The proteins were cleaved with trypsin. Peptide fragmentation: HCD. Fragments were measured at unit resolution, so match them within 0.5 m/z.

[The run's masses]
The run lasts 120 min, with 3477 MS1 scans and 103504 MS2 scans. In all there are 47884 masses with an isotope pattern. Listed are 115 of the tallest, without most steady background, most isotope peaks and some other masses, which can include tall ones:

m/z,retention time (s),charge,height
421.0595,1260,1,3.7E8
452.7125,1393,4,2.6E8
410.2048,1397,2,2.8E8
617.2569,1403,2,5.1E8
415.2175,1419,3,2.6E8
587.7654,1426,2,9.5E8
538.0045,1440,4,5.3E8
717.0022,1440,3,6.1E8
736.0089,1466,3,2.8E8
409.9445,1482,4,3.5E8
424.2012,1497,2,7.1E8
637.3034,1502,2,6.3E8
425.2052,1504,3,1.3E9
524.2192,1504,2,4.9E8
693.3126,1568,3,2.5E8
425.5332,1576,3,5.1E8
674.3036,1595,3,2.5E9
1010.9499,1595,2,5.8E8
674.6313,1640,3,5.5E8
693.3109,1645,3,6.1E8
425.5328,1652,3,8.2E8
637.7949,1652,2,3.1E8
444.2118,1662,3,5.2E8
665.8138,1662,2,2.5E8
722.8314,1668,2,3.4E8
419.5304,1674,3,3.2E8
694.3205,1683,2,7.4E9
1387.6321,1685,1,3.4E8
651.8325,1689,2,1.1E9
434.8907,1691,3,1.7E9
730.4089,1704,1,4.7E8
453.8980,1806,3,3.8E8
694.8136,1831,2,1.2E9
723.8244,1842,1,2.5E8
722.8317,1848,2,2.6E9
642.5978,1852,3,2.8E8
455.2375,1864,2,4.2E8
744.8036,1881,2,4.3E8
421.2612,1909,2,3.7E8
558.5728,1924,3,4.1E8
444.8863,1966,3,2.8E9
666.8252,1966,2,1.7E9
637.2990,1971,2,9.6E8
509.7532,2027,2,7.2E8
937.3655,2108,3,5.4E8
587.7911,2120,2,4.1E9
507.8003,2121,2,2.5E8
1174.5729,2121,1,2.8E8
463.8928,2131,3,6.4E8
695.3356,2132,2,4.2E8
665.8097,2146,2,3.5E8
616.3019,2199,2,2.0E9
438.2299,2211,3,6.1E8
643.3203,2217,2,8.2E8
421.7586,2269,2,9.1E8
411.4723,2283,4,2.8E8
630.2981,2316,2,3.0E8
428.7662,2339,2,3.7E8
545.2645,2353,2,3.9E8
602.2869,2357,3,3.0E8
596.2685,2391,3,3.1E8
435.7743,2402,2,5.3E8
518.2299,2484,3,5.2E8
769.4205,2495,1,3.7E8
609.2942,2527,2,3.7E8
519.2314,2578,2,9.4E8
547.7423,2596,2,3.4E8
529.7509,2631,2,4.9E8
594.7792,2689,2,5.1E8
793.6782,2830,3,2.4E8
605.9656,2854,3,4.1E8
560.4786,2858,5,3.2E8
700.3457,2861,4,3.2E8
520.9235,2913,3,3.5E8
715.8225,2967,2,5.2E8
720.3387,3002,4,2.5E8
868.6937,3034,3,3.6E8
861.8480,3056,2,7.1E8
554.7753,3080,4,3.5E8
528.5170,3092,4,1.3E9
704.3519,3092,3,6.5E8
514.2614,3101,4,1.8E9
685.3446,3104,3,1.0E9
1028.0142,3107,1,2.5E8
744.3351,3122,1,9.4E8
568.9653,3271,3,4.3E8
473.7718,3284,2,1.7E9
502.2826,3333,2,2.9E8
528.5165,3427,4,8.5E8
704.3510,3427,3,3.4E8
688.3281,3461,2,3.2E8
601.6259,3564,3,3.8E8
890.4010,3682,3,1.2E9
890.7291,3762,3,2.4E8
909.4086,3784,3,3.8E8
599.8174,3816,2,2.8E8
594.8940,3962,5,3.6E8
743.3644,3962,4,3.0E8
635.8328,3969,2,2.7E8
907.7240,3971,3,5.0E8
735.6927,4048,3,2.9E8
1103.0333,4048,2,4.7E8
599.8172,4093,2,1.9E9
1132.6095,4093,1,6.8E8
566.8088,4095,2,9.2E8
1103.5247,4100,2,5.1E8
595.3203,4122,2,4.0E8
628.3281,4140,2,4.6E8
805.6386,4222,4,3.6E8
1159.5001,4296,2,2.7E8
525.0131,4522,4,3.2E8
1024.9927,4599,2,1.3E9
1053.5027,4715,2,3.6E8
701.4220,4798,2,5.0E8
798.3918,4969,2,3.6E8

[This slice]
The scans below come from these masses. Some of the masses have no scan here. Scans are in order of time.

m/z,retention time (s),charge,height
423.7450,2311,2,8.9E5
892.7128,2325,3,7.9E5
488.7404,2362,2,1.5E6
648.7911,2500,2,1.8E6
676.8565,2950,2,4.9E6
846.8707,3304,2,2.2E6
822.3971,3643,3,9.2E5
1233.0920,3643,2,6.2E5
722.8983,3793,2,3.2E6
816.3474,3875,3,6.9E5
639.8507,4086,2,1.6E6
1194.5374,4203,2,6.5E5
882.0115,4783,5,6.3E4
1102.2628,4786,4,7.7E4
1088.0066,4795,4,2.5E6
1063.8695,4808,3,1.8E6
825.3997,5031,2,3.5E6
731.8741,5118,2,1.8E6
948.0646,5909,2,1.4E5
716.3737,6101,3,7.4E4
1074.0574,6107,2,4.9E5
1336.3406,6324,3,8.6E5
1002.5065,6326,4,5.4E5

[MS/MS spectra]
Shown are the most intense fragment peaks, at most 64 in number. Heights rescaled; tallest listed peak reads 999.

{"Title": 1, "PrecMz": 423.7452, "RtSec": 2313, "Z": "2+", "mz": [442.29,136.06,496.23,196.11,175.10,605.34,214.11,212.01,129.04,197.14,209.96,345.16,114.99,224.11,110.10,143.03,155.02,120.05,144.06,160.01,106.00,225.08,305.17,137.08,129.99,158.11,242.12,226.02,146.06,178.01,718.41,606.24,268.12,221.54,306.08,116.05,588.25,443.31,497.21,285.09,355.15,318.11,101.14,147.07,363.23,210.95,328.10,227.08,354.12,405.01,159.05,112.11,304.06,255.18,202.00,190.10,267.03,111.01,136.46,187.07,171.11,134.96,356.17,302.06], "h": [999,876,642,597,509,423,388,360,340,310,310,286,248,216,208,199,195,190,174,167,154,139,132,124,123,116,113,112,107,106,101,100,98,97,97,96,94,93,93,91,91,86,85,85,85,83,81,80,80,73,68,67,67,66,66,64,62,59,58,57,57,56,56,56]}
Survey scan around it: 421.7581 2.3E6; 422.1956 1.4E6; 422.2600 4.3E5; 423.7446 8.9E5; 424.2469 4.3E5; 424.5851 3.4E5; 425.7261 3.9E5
Potential peptides: {"QLYPGLR": "99%"}
Assigned peaks: y1 (175.10) | y3 (345.16) | y4 (442.29) | y5 (605.34) | y6 (718.41) | b2 (242.12) | b3 (405.01) | y1-NH3 (158.11) | b2-H2O (224.11) | a1 (101.14) | a2 (214.11) | immonium Y (136.06) | y4 isotope (443.31) | y5 isotope (606.24)

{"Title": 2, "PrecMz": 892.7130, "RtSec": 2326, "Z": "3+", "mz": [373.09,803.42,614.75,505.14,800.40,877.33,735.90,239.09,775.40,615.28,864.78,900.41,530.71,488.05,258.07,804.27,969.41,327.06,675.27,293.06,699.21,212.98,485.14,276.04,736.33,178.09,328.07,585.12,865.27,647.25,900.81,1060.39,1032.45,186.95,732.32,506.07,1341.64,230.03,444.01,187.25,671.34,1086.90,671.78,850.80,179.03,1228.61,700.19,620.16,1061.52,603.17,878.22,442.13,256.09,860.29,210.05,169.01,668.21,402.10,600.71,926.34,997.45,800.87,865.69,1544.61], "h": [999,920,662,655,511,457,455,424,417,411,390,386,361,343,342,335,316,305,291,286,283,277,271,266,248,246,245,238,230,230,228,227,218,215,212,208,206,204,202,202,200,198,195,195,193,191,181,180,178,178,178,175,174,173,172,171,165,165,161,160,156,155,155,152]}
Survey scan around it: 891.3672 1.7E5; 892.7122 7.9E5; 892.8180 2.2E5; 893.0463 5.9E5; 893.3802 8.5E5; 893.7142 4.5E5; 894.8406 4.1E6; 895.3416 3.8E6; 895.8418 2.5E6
Potential peptides: {"VRPANHGAPC(cam)PALEEEAPC(cam)DPDNC(cam)": "99%"}
Assigned peaks: y1 (179.03) | y2 (293.06) | y4 (505.14) | y5 (620.16) | y7 (877.33) | b2 (256.09) | b6 (675.27) | b7 (732.32) | b8 (803.42) | b8(2+) (402.10) | b10 (1060.39) | b10(2+) (530.71) | b12 (1228.61) | b12(2+) (614.75) | b13 (1341.64) | b13(2+) (671.34) | b14(2+) (735.90) | b15(2+) (800.40) | b16(2+) (864.78) | b17(2+) (900.81) | b17(3+) (600.71) | b20(2+) (1086.90) | y2-NH3 (276.04) | y5-NH3 (603.17) | b2-NH3 (239.09) | a8 (775.40) | a10 (1032.45) | y4 isotope (506.07) | b8 isotope (804.27) | y7 isotope (878.22) | b10 isotope (1061.52)

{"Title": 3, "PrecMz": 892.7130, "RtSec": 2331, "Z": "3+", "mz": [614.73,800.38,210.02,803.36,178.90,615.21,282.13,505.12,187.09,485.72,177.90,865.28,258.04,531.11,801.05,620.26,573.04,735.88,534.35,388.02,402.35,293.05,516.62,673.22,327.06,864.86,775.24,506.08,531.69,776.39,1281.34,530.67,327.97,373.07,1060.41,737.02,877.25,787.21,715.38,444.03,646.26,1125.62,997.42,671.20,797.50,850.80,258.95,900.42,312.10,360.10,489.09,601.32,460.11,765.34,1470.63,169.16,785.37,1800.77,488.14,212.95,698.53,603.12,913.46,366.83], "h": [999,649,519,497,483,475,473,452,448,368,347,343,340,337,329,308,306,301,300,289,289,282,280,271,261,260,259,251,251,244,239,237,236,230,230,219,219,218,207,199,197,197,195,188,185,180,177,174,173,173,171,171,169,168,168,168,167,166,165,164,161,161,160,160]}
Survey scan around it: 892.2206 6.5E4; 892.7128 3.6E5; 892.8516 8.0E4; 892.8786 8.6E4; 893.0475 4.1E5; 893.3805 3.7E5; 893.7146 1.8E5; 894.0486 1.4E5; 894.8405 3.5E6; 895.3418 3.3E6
Same precursor as scan 2 and at about the same time. Shared peaks include scan 2's b13(2+), b14(2+), b15(2+), y1, y2, y4, y5 and y7.
Potential peptides: {"VRPANHGAPC(cam)PALEEEAPC(cam)DPDNC(cam)": "99%"}
Assigned peaks: y1 (178.90) | y2 (293.05) | y4 (505.12) | y5 (620.26) | y7 (877.25) | b7(2+) (366.83) | b8 (803.36) | b8(2+) (402.35) | b10 (1060.41) | b10(2+) (530.67) | b12(2+) (614.73) | b13(2+) (671.20) | b14 (1470.63) | b14(2+) (735.88) | b15(2+) (800.38) | b16(2+) (865.28) | y4-NH3 (488.14) | y5-NH3 (603.12) | b7-NH3 (715.38) | b8-H2O (785.37) | b9 or b17(2+) (900.42)

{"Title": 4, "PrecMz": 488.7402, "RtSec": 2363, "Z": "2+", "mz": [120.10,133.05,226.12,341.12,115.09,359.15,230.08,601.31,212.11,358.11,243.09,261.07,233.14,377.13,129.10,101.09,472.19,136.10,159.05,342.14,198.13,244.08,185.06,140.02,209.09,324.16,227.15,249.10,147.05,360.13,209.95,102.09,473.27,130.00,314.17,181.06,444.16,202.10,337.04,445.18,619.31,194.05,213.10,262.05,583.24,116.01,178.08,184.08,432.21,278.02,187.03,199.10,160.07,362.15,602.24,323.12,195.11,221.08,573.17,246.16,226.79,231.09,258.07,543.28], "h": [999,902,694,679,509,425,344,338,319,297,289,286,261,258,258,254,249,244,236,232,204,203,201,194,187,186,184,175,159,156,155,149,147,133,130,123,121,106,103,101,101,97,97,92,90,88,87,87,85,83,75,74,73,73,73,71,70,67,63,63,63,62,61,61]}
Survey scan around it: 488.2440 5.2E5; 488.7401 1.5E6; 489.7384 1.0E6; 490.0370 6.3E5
Potential peptides: {"QTFLEPQN": "99%"}
Assigned peaks: y1 (133.05) | y2 (261.07) | y3 (358.11) | b2 (230.08) | b3 (377.13) | b5 (619.31) | y1-H2O (115.09) | y2-H2O (243.09) | y3-NH3 (341.12) | y5-NH3 (583.24) | b2-H2O (212.11) | b3-H2O (359.15) | b4-H2O (472.19) | a1 (101.09) | a2 (202.10) | immonium F (120.10)

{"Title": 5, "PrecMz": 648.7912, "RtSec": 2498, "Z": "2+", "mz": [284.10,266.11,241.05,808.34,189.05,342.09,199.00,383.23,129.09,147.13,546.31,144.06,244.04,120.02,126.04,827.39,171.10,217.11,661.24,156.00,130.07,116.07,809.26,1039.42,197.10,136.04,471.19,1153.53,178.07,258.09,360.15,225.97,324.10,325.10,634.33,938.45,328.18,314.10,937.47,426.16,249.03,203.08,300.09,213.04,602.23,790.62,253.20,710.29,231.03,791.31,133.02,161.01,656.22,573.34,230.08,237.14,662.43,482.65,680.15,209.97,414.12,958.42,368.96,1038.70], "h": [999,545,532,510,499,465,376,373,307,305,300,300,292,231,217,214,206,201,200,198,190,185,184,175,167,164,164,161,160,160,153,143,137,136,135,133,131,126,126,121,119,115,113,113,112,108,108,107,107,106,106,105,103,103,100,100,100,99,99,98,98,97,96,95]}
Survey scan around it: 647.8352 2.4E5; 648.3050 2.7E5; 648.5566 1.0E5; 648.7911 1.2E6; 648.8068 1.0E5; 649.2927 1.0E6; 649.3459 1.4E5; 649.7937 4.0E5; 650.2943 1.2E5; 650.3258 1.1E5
Potential peptides: {"(ac)-TDTEFDYVHK": "99%"}
Assigned peaks: y1 (147.13) | y2 (284.10) | y3 (383.23) | y4 (546.31) | y5 (661.24) | y6 (808.34) | y7 (937.47) | y9 (1153.53) | b1 (144.06) | b3 (360.15) | y1-H2O (129.09) | y2-H2O (266.11) | b2-H2O (241.05) | b3-H2O (342.09) | b4-H2O (471.19) | a1 (116.07) | a2 (231.03) | immonium F (120.02) | immonium Y (136.04) | y5 isotope (662.43) | y6 isotope (809.26)

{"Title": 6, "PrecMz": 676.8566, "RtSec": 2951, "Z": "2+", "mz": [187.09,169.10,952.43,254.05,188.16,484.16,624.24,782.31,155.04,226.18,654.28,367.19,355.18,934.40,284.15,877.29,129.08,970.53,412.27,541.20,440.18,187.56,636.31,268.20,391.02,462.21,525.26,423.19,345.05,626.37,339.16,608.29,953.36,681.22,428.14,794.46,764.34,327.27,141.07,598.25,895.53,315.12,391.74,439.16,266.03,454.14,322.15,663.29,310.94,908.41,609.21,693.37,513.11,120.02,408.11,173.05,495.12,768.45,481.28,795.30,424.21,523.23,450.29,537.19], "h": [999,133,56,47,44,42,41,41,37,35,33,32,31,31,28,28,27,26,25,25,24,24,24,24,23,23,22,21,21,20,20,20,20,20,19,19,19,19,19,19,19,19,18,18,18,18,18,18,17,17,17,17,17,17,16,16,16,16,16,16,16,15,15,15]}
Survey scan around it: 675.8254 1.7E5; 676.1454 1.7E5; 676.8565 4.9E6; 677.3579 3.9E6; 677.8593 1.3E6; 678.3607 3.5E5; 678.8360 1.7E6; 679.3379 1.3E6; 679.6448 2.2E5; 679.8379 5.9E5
Potential peptides: {"LGPVSAEGTTGPVPA": "99%"}
Assigned peaks: y2 (187.09) | y5 (440.18) | y6 (541.20) | b4 (367.19) | b6 (525.26) | b7 (654.28) | b11 (970.53) | y2-H2O (169.10) | y7-H2O (624.24) | b7-H2O (636.31) | b11-H2O (952.43) | a4 (339.16) | a7 (626.37) | b11-H2O isotope (953.36)

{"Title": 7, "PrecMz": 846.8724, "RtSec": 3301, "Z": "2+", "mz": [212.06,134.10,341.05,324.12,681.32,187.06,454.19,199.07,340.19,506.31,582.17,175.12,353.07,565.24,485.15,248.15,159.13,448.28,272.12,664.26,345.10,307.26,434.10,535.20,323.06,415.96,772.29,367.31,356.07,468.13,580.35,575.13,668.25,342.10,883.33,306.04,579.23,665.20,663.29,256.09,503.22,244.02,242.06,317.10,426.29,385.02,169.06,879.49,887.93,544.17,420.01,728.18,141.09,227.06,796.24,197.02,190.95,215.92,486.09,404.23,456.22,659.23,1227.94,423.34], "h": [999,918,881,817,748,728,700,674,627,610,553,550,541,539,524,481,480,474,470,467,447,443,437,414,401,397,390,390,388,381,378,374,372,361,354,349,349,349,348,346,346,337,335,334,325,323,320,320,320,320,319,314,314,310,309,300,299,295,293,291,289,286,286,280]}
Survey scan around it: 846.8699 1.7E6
Potential peptides: {"NPELQVDFGTGTGEGGD": "99%"}
Assigned peaks: y1 (134.10) | y2 (190.95) | y3 (248.15) | y5 (434.10) | y6 (535.20) | b2 (212.06) | b3 (341.05) | b4 (454.19) | b5 (582.17) | b6 (681.32) | b7 (796.24) | b3-H2O (323.06) | b3-NH3 (324.12) | b5-NH3 (565.24) | b6-H2O (663.29) | b6-NH3 (664.26)

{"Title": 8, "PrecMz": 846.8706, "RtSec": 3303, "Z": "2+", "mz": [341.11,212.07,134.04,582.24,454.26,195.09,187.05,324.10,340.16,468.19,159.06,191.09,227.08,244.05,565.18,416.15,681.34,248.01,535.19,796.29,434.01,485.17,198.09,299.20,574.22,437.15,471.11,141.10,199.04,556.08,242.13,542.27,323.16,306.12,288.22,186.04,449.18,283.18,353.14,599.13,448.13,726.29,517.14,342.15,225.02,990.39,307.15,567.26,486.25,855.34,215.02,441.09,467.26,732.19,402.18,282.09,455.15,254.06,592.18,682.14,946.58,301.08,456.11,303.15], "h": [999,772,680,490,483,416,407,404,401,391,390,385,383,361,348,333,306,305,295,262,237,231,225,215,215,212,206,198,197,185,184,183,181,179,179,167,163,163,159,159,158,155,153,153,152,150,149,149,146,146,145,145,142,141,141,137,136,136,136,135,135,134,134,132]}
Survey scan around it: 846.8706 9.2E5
The same precursor as scan 7 and at about the same time. The peaks in common include that scan's b5, b6, b7, y1, y2, y3, y5 and y6.
Potential peptides: {"NPELQVDFGTGTGEGGD": "99%"}
Assigned peaks: y1 (134.04) | y2 (191.09) | y3 (248.01) | y5 (434.01) | y6 (535.19) | y7 (592.18) | b2 (212.07) | b3 (341.11) | b4 (454.26) | b5 (582.24) | b6 (681.34) | b7 (796.29) | y5-H2O (416.15) | y6-H2O (517.14) | y7-H2O (574.22) | b2-NH3 (195.09) | b3-H2O (323.16) | b3-NH3 (324.10) | b4-NH3 (437.15) | b5-NH3 (565.18) | b4 isotope (455.15)

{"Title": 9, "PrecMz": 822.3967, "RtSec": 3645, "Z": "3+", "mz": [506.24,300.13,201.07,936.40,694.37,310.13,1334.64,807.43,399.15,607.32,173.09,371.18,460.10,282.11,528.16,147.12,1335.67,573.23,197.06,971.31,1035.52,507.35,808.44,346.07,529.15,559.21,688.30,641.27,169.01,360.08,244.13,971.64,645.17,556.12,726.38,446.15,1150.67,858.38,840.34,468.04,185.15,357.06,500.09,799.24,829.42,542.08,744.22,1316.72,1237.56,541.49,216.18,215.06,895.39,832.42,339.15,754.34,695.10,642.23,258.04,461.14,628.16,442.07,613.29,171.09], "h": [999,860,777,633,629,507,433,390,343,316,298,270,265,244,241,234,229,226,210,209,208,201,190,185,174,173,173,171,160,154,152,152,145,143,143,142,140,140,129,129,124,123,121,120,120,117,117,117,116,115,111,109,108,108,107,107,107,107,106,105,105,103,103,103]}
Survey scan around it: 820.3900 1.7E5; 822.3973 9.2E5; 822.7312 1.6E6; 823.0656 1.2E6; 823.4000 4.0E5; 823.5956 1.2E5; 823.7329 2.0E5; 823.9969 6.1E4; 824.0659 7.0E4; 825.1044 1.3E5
Potential peptides: {"AEVVSEENIC(cam)PSDVEISTPVYK": "99%"}
Assigned peaks: y1 (147.12) | y2 (310.13) | y4 (506.24) | y5 (607.32) | y6 (694.37) | y7 (807.43) | y8 (936.40) | y9 (1035.52) | y10 (1150.67) | y11 (1237.56) | y12 (1334.64) | b2 (201.07) | b3 (300.13) | b4 (399.15) | b7 (744.22) | b8 (858.38) | b3-H2O (282.11) | b7-H2O (726.38) | b8-H2O (840.34) | a2 (173.09) | a4 (371.18) | b9 or b18-H2O(2+) (971.31) | y4 isotope (507.35) | y7 isotope (808.44) | y12 isotope (1335.67)

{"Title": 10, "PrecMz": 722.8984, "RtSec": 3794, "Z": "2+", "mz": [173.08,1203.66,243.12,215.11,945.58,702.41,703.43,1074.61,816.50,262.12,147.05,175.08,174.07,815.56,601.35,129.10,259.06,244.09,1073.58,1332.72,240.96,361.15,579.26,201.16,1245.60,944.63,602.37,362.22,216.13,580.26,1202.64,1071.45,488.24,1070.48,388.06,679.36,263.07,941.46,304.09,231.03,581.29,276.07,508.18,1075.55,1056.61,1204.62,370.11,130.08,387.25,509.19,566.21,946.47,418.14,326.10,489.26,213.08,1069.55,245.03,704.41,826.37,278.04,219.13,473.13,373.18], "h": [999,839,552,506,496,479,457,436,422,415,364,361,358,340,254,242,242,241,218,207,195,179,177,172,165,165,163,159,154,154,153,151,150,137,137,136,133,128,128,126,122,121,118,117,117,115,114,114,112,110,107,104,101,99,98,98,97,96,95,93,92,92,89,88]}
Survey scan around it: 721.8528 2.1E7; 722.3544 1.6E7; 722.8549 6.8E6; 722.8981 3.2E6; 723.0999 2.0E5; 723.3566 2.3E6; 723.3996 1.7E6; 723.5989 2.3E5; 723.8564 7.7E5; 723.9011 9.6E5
Potential peptides: {"IEEEELTLTIVR": "99%"}
Assigned peaks: y1 (175.08) | y3 (387.25) | y4 (488.24) | y5 (601.35) | y6 (702.41) | y7 (815.56) | y8 (944.63) | y9 (1073.58) | y10 (1202.64) | b2 (243.12) | y9-NH3 (1056.61) | b7-H2O (826.37) | a2 (215.11) | a4 or y8(2+) (473.13)

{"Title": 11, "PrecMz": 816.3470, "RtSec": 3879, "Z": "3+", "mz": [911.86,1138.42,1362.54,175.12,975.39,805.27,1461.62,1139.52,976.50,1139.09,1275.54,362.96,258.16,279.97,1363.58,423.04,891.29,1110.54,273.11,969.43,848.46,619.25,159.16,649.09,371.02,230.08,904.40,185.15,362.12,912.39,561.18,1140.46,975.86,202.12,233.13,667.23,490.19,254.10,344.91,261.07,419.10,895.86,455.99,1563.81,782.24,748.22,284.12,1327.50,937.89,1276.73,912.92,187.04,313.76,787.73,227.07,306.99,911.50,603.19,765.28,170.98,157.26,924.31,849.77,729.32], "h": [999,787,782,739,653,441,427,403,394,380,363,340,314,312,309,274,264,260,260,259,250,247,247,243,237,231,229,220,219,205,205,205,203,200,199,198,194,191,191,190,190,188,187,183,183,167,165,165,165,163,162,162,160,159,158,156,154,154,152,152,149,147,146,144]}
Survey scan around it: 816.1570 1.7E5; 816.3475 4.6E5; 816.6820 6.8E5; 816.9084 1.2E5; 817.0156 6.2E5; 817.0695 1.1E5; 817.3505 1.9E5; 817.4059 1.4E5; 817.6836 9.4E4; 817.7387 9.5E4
Potential peptides: {"DSC(cam)FDPYTVSHYAVGEEWER": "99%"}
Assigned peaks: y1 (175.12) | y3 (490.19) | y4 (619.25) | y5 (748.22) | y6 (805.27) | y7 (904.40) | y8 (975.39) | y9 (1138.42) | y10 (1275.54) | y11 (1362.54) | y12 (1461.62) | y13(2+) (782.24) | y15(2+) (911.86) | y16(2+) (969.43) | b3 (362.96) | immonium W (159.16) | y10 isotope (1276.73) | y11 isotope (1363.58)

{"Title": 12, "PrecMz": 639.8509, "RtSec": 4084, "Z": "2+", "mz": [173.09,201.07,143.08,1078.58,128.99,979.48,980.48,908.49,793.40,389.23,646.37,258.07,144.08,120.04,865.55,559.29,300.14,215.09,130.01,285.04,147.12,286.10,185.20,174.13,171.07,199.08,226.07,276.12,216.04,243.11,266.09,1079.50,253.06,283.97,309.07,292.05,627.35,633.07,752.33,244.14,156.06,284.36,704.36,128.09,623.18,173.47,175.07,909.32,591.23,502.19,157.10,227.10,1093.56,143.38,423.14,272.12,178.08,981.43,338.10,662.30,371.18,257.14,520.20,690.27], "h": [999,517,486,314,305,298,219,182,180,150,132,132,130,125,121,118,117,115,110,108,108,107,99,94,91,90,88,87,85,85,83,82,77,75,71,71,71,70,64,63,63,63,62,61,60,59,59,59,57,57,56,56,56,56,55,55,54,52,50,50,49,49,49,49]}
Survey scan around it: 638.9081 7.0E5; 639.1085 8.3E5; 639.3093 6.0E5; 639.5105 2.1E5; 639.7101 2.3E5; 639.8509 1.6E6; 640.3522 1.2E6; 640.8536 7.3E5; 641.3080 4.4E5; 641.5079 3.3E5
Potential peptides: {"TVVADFSGLLEK": "99%"}
Assigned peaks: y1 (147.12) | y2 (276.12) | y3 (389.23) | y4 (502.19) | y5 (559.29) | y6 (646.37) | y7 (793.40) | y8 (908.49) | y9 (979.48) | y10 (1078.58) | b2 (201.07) | b3 (300.14) | y1-H2O (128.99) | y2-H2O (258.07) | a2 (173.09) | a3 (272.12) | immonium F (120.04) | y8 isotope (909.32) | y9 isotope (980.48) | y10 isotope (1079.50)

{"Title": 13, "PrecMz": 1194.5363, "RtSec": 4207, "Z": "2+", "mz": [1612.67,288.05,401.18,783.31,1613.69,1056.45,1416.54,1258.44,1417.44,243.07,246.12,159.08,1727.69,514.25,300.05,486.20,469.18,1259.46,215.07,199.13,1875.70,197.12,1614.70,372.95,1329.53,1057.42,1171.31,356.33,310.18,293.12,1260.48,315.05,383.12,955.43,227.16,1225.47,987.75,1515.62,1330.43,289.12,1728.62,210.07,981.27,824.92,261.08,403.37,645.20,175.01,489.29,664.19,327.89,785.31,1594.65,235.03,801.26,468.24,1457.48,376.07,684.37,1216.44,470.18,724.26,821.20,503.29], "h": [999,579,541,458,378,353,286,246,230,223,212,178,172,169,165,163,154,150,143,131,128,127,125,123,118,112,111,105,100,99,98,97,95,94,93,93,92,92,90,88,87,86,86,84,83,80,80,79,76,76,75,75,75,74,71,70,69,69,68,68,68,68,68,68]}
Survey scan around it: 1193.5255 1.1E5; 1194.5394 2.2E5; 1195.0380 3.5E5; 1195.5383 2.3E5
Potential peptides: {"TGELIFDPVSASDTGDFTC(cam)EAR": "99%"}
Assigned peaks: y1 (175.01) | y2 (246.12) | y6 (783.31) | y8 (955.43) | y9 (1056.45) | y10 (1171.31) | y11 (1258.44) | y12 (1329.53) | y13 (1416.54) | y14 (1515.62) | y15 (1612.67) | y16 (1727.69) | b2 (159.08) | b3 (288.05) | b4 (401.18) | b5 (514.25) | y15-H2O (1594.65) | b4-H2O (383.12) | a5 (486.20) | y9 isotope (1057.42) | y11 isotope (1259.46) | y12 isotope (1330.43) | y13 isotope (1417.44) | y15 isotope (1613.69) | y16 isotope (1728.62)

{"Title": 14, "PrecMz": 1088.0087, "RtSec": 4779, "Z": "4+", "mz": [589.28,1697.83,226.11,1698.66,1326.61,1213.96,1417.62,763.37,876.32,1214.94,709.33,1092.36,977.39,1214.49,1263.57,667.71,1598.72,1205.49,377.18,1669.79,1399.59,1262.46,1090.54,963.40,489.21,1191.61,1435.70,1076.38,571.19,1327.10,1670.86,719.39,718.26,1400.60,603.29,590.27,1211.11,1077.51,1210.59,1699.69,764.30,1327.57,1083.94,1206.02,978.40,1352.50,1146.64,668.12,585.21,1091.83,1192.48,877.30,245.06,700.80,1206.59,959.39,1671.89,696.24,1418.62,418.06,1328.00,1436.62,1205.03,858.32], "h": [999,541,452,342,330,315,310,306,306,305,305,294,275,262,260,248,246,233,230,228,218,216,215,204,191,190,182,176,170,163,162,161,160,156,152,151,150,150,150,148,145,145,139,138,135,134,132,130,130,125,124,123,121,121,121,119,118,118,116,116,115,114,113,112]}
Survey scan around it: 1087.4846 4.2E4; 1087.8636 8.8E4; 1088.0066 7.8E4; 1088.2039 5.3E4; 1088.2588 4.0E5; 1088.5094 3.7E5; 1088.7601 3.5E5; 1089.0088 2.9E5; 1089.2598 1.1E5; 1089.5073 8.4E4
Potential peptides: {"RPC(cam)FSDLTLDETYVPKPFDGESFTFHADIC(cam)TLPDTEK": "99%"}
Assigned peaks: y3 (377.18) | y5 (589.28) | y8 (963.40) | y9 (1076.38) | y10 (1191.61) | y11 (1262.46) | y12 (1399.59) | y21(2+) (1213.96) | y23(2+) (1326.61) | y33(3+) (1263.57) | b6 (763.37) | b7 (876.32) | b8 (977.39) | b8(2+) (489.21) | b9 (1090.54) | b10 (1205.49) | b10(2+) (603.29) | b11(2+) (667.71) | b12 (1435.70) | b12(2+) (718.26) | b13 (1598.72) | b14 (1697.83) | y5-H2O (571.19) | y21-H2O(2+) (1205.03) | b7-H2O (858.32) | b8-H2O (959.39) | b12-H2O (1417.62) | a2 (226.11) | a14 (1669.79) | y19(2+) or b28(3+) (1091.83) | y5 isotope (590.27) | b6 isotope (764.30) | b7 isotope (877.30) | b8 isotope (978.40) | y9 isotope (1077.51) | y10 isotope (1192.48) | y12 isotope (1400.60) | b12 isotope (1436.62) | b14 isotope (1698.66)

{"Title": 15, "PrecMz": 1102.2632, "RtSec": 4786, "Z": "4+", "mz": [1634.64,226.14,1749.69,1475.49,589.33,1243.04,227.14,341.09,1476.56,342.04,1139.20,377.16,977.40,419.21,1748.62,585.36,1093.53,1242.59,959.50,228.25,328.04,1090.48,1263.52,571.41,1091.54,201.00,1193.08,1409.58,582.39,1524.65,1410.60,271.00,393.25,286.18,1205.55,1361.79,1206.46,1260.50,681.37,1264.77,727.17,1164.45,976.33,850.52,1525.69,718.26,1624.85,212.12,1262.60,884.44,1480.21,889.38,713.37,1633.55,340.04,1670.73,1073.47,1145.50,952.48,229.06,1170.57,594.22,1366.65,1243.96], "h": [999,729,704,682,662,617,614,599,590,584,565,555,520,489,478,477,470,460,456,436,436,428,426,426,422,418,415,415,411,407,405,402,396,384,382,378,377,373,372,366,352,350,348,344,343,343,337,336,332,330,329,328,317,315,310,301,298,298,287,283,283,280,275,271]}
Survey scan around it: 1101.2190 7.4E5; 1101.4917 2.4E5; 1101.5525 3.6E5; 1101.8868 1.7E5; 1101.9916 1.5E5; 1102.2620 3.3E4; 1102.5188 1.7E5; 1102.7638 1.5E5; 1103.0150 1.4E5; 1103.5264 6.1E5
Potential peptides: {"RPC(cam)FSDLTLDETYVPKPFDGESFTFH(cam)ADIC(cam)TLPDTEK": "20%", "RPC(cam)FSDLTLDETYVPKPFDGE(cam)SFTFHADIC(cam)TLPDTEK": "5%", "RPC(cam)FSDLTLDETYVPKPFD(cam)GESFTFHADIC(cam)TLPDTEK": "5%"}
Positional isomers that this scan does not fully resolve.
Assigned peaks, assuming the first: y3 (377.16) | y5 (589.33) | y11 (1262.60) | y21(2+) (1243.04) | b8 (977.40) | b9 (1090.48) | b10 (1205.55) | b12(2+) (718.26) | b25(2+) (1475.49) | b9-NH3 (1073.47) | b10-H2O(2+) (594.22) | a2 (226.14)

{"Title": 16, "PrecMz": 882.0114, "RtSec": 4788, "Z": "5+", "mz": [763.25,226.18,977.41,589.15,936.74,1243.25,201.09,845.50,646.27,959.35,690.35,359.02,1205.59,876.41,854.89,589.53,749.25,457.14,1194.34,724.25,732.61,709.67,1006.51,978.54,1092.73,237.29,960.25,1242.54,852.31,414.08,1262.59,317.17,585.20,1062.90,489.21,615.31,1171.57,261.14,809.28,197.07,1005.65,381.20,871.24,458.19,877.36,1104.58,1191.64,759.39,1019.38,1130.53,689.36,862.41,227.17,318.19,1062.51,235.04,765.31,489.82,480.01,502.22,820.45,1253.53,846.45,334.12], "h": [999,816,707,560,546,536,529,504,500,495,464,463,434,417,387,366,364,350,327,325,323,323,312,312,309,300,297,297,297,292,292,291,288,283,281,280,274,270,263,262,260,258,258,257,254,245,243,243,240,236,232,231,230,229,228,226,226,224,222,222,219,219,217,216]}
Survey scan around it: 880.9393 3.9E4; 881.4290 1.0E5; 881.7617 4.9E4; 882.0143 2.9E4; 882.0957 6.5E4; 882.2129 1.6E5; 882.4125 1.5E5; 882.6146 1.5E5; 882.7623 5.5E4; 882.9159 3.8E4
Potential peptides: {"RPC(cam)FSDLTLDETYVPKPFDGESFTFH(cam)ADIC(cam)TLPDTEK": "25%", "RPC(cam)FSDLTLDETYVPKPFDGE(cam)SFTFHADIC(cam)TLPDTEK": "5%"}
Positional isomers that this scan does not fully resolve.
Assigned peaks, assuming the first: y5 (589.15) | y10 (1191.64) | y11 (1262.59) | y18(2+) (1062.90) | y20(2+) (1194.34) | y21(2+) (1242.54) | y24(3+) (936.74) | b3 (414.08) | b6 (763.25) | b7 (876.41) | b8 (977.41) | b8(2+) (489.21) | b10 (1205.59) | a2 (226.18) | b7 isotope (877.36) | b8 isotope (978.54)

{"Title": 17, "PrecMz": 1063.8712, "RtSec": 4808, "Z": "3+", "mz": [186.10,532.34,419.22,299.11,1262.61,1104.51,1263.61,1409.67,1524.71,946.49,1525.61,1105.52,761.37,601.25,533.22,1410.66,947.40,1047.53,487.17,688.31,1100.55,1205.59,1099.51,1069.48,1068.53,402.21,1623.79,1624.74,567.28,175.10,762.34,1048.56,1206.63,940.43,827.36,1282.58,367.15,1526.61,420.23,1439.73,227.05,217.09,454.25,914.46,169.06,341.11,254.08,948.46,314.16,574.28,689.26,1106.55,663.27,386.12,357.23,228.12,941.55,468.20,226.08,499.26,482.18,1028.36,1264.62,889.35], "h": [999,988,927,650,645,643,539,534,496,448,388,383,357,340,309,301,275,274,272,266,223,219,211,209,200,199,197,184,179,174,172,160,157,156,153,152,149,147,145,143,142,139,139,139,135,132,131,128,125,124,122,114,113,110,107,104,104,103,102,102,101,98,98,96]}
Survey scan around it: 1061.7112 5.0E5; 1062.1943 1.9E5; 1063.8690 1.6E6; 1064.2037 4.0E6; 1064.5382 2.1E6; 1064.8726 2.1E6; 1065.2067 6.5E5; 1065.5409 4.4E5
Potential peptides: {"ANLLSPFGK(cam)NPELQVDFGTGTGQGGDIPFR": "55%", "ANLLSPFGKNPE(cam)LQVDFGTGTGQGGDIPFR": "10%"}
Positional isomers that this scan does not fully resolve.
Assigned peaks, assuming the first: y1 (175.10) | y3 (419.22) | y4 (532.34) | y7 (761.37) | y8 (889.35) | y9 (946.49) | y10 (1047.53) | y11 (1104.51) | y12 (1205.59) | y13 (1262.61) | y14 (1409.67) | y15 (1524.71) | y16 (1623.79) | b2 (186.10) | b3 (299.11) | b5 (499.26) | b10 (1099.51) | b12(2+) (663.27) | y3-NH3 (402.21) | b2-NH3 (169.06) | b5-NH3 (482.18) | y3 isotope (420.23) | y4 isotope (533.22) | y7 isotope (762.34) | y9 isotope (947.40) | y10 isotope (1048.56) | y11 isotope (1105.52) | y12 isotope (1206.63) | y13 isotope (1263.61) | y14 isotope (1410.66) | y15 isotope (1525.61) | y16 isotope (1624.74)

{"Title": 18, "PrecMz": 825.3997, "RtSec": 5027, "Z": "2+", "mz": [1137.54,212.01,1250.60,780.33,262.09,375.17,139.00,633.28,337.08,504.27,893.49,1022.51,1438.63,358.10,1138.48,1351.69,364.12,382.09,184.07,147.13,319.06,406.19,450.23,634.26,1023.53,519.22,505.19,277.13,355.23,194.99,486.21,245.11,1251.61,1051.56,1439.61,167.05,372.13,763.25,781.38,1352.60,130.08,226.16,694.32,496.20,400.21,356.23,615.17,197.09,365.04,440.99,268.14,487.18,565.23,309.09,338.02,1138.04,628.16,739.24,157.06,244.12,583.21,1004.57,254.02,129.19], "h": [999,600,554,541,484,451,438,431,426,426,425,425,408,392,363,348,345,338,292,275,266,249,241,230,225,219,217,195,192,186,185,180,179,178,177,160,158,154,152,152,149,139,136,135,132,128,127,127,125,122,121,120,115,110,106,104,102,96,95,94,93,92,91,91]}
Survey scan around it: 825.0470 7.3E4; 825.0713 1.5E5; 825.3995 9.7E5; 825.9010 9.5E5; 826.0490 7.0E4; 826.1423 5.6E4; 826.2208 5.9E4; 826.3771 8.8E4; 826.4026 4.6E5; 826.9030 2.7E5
Potential peptides: unknown

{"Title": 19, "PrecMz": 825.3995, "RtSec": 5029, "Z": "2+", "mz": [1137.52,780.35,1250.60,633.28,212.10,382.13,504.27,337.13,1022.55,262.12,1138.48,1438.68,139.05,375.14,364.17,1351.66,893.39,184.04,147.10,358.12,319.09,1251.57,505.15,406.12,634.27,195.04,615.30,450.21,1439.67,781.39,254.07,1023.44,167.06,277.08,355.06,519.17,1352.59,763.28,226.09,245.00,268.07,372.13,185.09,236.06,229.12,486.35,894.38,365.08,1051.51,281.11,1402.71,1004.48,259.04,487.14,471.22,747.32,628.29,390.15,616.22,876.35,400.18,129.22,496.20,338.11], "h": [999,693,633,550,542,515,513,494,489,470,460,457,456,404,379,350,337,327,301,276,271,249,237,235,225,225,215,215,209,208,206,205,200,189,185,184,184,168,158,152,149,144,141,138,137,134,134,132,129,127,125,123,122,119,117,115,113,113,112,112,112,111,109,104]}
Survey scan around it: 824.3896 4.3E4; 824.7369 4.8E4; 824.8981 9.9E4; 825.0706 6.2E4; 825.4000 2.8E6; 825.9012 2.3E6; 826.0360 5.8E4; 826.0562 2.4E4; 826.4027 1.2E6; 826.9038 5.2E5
Potential peptides: {"(cam)-GPSTLDELFEELDK": "40%"}
Assigned peaks: y1 (147.10) | y2 (262.12) | y3 (375.14) | y4 (504.27) | y5 (633.28) | y6 (780.35) | y7 (893.39) | y8 (1022.55) | y9 (1137.52) | y10 (1250.60) | y11 (1351.66) | y12 (1438.68) | b2 (212.10) | b4 (400.18) | b6 (628.29) | y3-NH3 (358.12) | y5-H2O (615.30) | y6-NH3 (763.28) | y8-H2O (1004.48) | b2-NH3 (195.04) | b3-H2O (281.11) | b4-H2O (382.13) | b5-NH3 (496.20) | a2 (184.04) | a4 (372.13) | y5-H2O isotope (616.22) | y5 isotope (634.27) | y6 isotope (781.39) | y7 isotope (894.38) | y8 isotope (1023.44) | y9 isotope (1138.48) | y10 isotope (1251.57) | y11 isotope (1352.59) | y12 isotope (1439.67)

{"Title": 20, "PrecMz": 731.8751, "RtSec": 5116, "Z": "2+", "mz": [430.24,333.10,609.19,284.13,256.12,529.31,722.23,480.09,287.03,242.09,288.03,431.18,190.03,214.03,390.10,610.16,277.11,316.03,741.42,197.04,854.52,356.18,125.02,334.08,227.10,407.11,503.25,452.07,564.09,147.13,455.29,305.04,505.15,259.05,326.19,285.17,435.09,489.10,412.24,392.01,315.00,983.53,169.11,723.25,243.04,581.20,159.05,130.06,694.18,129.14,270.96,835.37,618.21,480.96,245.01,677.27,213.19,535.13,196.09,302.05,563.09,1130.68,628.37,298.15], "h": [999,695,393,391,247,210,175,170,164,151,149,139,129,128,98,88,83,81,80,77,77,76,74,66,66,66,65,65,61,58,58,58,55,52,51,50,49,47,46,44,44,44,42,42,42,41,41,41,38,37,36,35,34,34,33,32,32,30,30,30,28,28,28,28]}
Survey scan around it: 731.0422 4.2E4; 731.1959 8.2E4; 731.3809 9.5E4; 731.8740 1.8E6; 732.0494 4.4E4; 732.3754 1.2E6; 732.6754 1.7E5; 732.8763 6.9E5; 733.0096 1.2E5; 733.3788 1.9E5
Potential peptides: {"(cam)-C(cam)DFEILVVPWK": "75%"}
Assigned peaks: y1 (147.13) | y3 (430.24) | y4 (529.31) | y5 (628.37) | y6 (741.42) | y7 (854.52) | y8 (983.53) | b3 (480.09) | b4 (609.19) | b5 (722.23) | b6 (835.37) | y1-H2O (129.14) | y1-NH3 (130.06) | y3-H2O (412.24) | b2-H2O (315.00) | a1 (190.03) | a2 (305.04) | a3 (452.07) | a4 (581.20) | b2-NH3 or y2-NH3 (316.03) | b2 or y2 (333.10) | immonium W (159.05) | y3 isotope (431.18) | b3 isotope (480.96) | b4 isotope (610.16) | b5 isotope (723.25)

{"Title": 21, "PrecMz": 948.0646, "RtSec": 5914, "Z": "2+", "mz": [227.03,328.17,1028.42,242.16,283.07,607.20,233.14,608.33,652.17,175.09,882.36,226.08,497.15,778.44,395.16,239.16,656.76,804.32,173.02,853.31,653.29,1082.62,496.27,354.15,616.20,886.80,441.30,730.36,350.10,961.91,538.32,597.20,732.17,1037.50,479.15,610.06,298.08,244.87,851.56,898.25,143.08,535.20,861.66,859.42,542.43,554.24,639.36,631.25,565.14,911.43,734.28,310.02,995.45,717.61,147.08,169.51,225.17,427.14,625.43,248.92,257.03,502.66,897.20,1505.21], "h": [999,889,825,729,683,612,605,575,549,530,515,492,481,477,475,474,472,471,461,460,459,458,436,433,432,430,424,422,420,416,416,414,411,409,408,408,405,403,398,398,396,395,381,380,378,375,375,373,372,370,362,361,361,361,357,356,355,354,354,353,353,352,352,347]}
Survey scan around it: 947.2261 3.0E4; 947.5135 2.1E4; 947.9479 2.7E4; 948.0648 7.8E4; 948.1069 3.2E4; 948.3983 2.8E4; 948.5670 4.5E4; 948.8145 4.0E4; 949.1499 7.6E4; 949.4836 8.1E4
Potential peptides: none found

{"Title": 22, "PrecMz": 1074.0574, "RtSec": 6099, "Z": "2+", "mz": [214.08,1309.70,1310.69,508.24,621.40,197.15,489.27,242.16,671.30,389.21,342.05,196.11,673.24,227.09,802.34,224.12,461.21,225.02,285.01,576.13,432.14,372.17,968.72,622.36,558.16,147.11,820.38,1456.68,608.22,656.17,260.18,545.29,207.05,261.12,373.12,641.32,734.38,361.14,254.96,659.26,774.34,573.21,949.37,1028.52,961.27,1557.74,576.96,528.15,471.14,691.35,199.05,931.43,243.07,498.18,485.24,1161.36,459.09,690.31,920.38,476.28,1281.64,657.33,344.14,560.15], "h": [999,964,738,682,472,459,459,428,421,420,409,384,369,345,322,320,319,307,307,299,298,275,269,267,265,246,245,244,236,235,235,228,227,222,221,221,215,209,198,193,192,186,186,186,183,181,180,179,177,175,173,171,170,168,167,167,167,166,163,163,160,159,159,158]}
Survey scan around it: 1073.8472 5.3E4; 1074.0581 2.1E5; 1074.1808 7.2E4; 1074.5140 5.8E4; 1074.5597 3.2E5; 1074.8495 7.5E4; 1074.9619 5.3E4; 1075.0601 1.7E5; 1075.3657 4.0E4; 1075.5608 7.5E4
Potential peptides: {"QLFSGGTFPEDFSILFTIK": "99%"}
Assigned peaks: y1 (147.11) | y2 (260.18) | y4 (508.24) | y5 (621.40) | y6 (734.38) | y8 (968.72) | y11 (1309.70) | y12 (1456.68) | y13 (1557.74) | b2 (242.16) | b3 (389.21) | b4 (476.28) | b7 (691.35) | y3-NH3 (344.14) | b2-H2O (224.12) | b3-NH3 (372.17) | b4-NH3 (459.09) | b6-NH3 (573.21) | b7-H2O (673.24) | b8-H2O (820.38) | a2 (214.08) | a3 or y3 (361.14) | y11 isotope (1310.69)

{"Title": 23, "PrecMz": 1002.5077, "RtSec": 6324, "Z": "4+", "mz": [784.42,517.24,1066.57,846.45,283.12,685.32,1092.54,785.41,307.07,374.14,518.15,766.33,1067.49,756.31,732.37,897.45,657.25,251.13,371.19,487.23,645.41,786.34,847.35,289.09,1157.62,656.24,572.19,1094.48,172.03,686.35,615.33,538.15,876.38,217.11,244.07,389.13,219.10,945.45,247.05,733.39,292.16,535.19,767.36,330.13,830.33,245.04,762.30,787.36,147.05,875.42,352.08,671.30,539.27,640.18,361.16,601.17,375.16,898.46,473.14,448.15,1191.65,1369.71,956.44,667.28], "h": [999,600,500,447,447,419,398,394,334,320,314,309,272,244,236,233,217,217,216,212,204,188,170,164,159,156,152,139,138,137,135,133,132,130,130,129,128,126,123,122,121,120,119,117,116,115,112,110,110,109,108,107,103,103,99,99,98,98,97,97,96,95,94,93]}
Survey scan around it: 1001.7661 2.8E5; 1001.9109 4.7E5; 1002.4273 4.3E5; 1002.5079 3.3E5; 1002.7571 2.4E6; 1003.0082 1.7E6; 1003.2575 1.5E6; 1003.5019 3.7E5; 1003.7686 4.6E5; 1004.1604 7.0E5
Potential peptides: {"LHTDAFVPGQPFELQFLVLENEYQVFVNSKPIC(cam)Q": "90%"}
Assigned peaks: y1 (147.05) | y2 (307.07) | y4 (517.24) | y5 (645.41) | y6 (732.37) | y7 (846.45) | y8 (945.45) | y9 (1092.54) | y10 (1191.65) | b2 (251.13) | b3 (352.08) | b6 (685.32) | b7 (784.42) | b10 (1066.57) | y2-H2O (289.09) | b6-H2O (667.28) | b7-H2O (766.33) | b6 isotope (686.35) | y6 isotope (733.39) | b7-H2O isotope (767.36) | b7 isotope (785.41) | y7 isotope (847.35) | b10 isotope (1067.49)

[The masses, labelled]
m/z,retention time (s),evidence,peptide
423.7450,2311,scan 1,QLYPGLR
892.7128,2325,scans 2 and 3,VRPANHGAPC(cam)PALEEEAPC(cam)DPDNC(cam)
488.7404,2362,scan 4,QTFLEPQN
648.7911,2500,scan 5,(ac)-TDTEFDYVHK
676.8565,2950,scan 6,LGPVSAEGTTGPVPA
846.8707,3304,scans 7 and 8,NPELQVDFGTGTGEGGD
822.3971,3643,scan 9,AEVVSEENIC(cam)PSDVEISTPVYK
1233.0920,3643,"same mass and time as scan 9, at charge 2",AEVVSEENIC(cam)PSDVEISTPVYK
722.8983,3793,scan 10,IEEEELTLTIVR
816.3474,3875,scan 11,DSC(cam)FDPYTVSHYAVGEEWER
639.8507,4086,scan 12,TVVADFSGLLEK
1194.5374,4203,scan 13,TGELIFDPVSASDTGDFTC(cam)EAR
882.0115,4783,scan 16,RPC(cam)FSDLTLDETYVPKPFDGESFTFH(cam)ADIC(cam)TLPDTEK (only a guess)
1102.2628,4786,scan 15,RPC(cam)FSDLTLDETYVPKPFDGESFTFH(cam)ADIC(cam)TLPDTEK (only a guess)
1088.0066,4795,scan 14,RPC(cam)FSDLTLDETYVPKPFDGESFTFHADIC(cam)TLPDTEK
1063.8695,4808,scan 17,ANLLSPFGK(cam)NPELQVDFGTGTGQGGDIPFR (uncertain)
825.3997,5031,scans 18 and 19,(cam)-GPSTLDELFEELDK (only a guess)
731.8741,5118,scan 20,(cam)-C(cam)DFEILVVPWK (uncertain)
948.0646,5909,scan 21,unknown
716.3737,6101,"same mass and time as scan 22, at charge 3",QLFSGGTFPEDFSILFTIK
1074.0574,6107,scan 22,QLFSGGTFPEDFSILFTIK
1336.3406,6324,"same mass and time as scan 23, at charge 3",LHTDAFVPGQPFELQFLVLENEYQVFVNSKPIC(cam)Q
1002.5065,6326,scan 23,LHTDAFVPGQPFELQFLVLENEYQVFVNSKPIC(cam)Q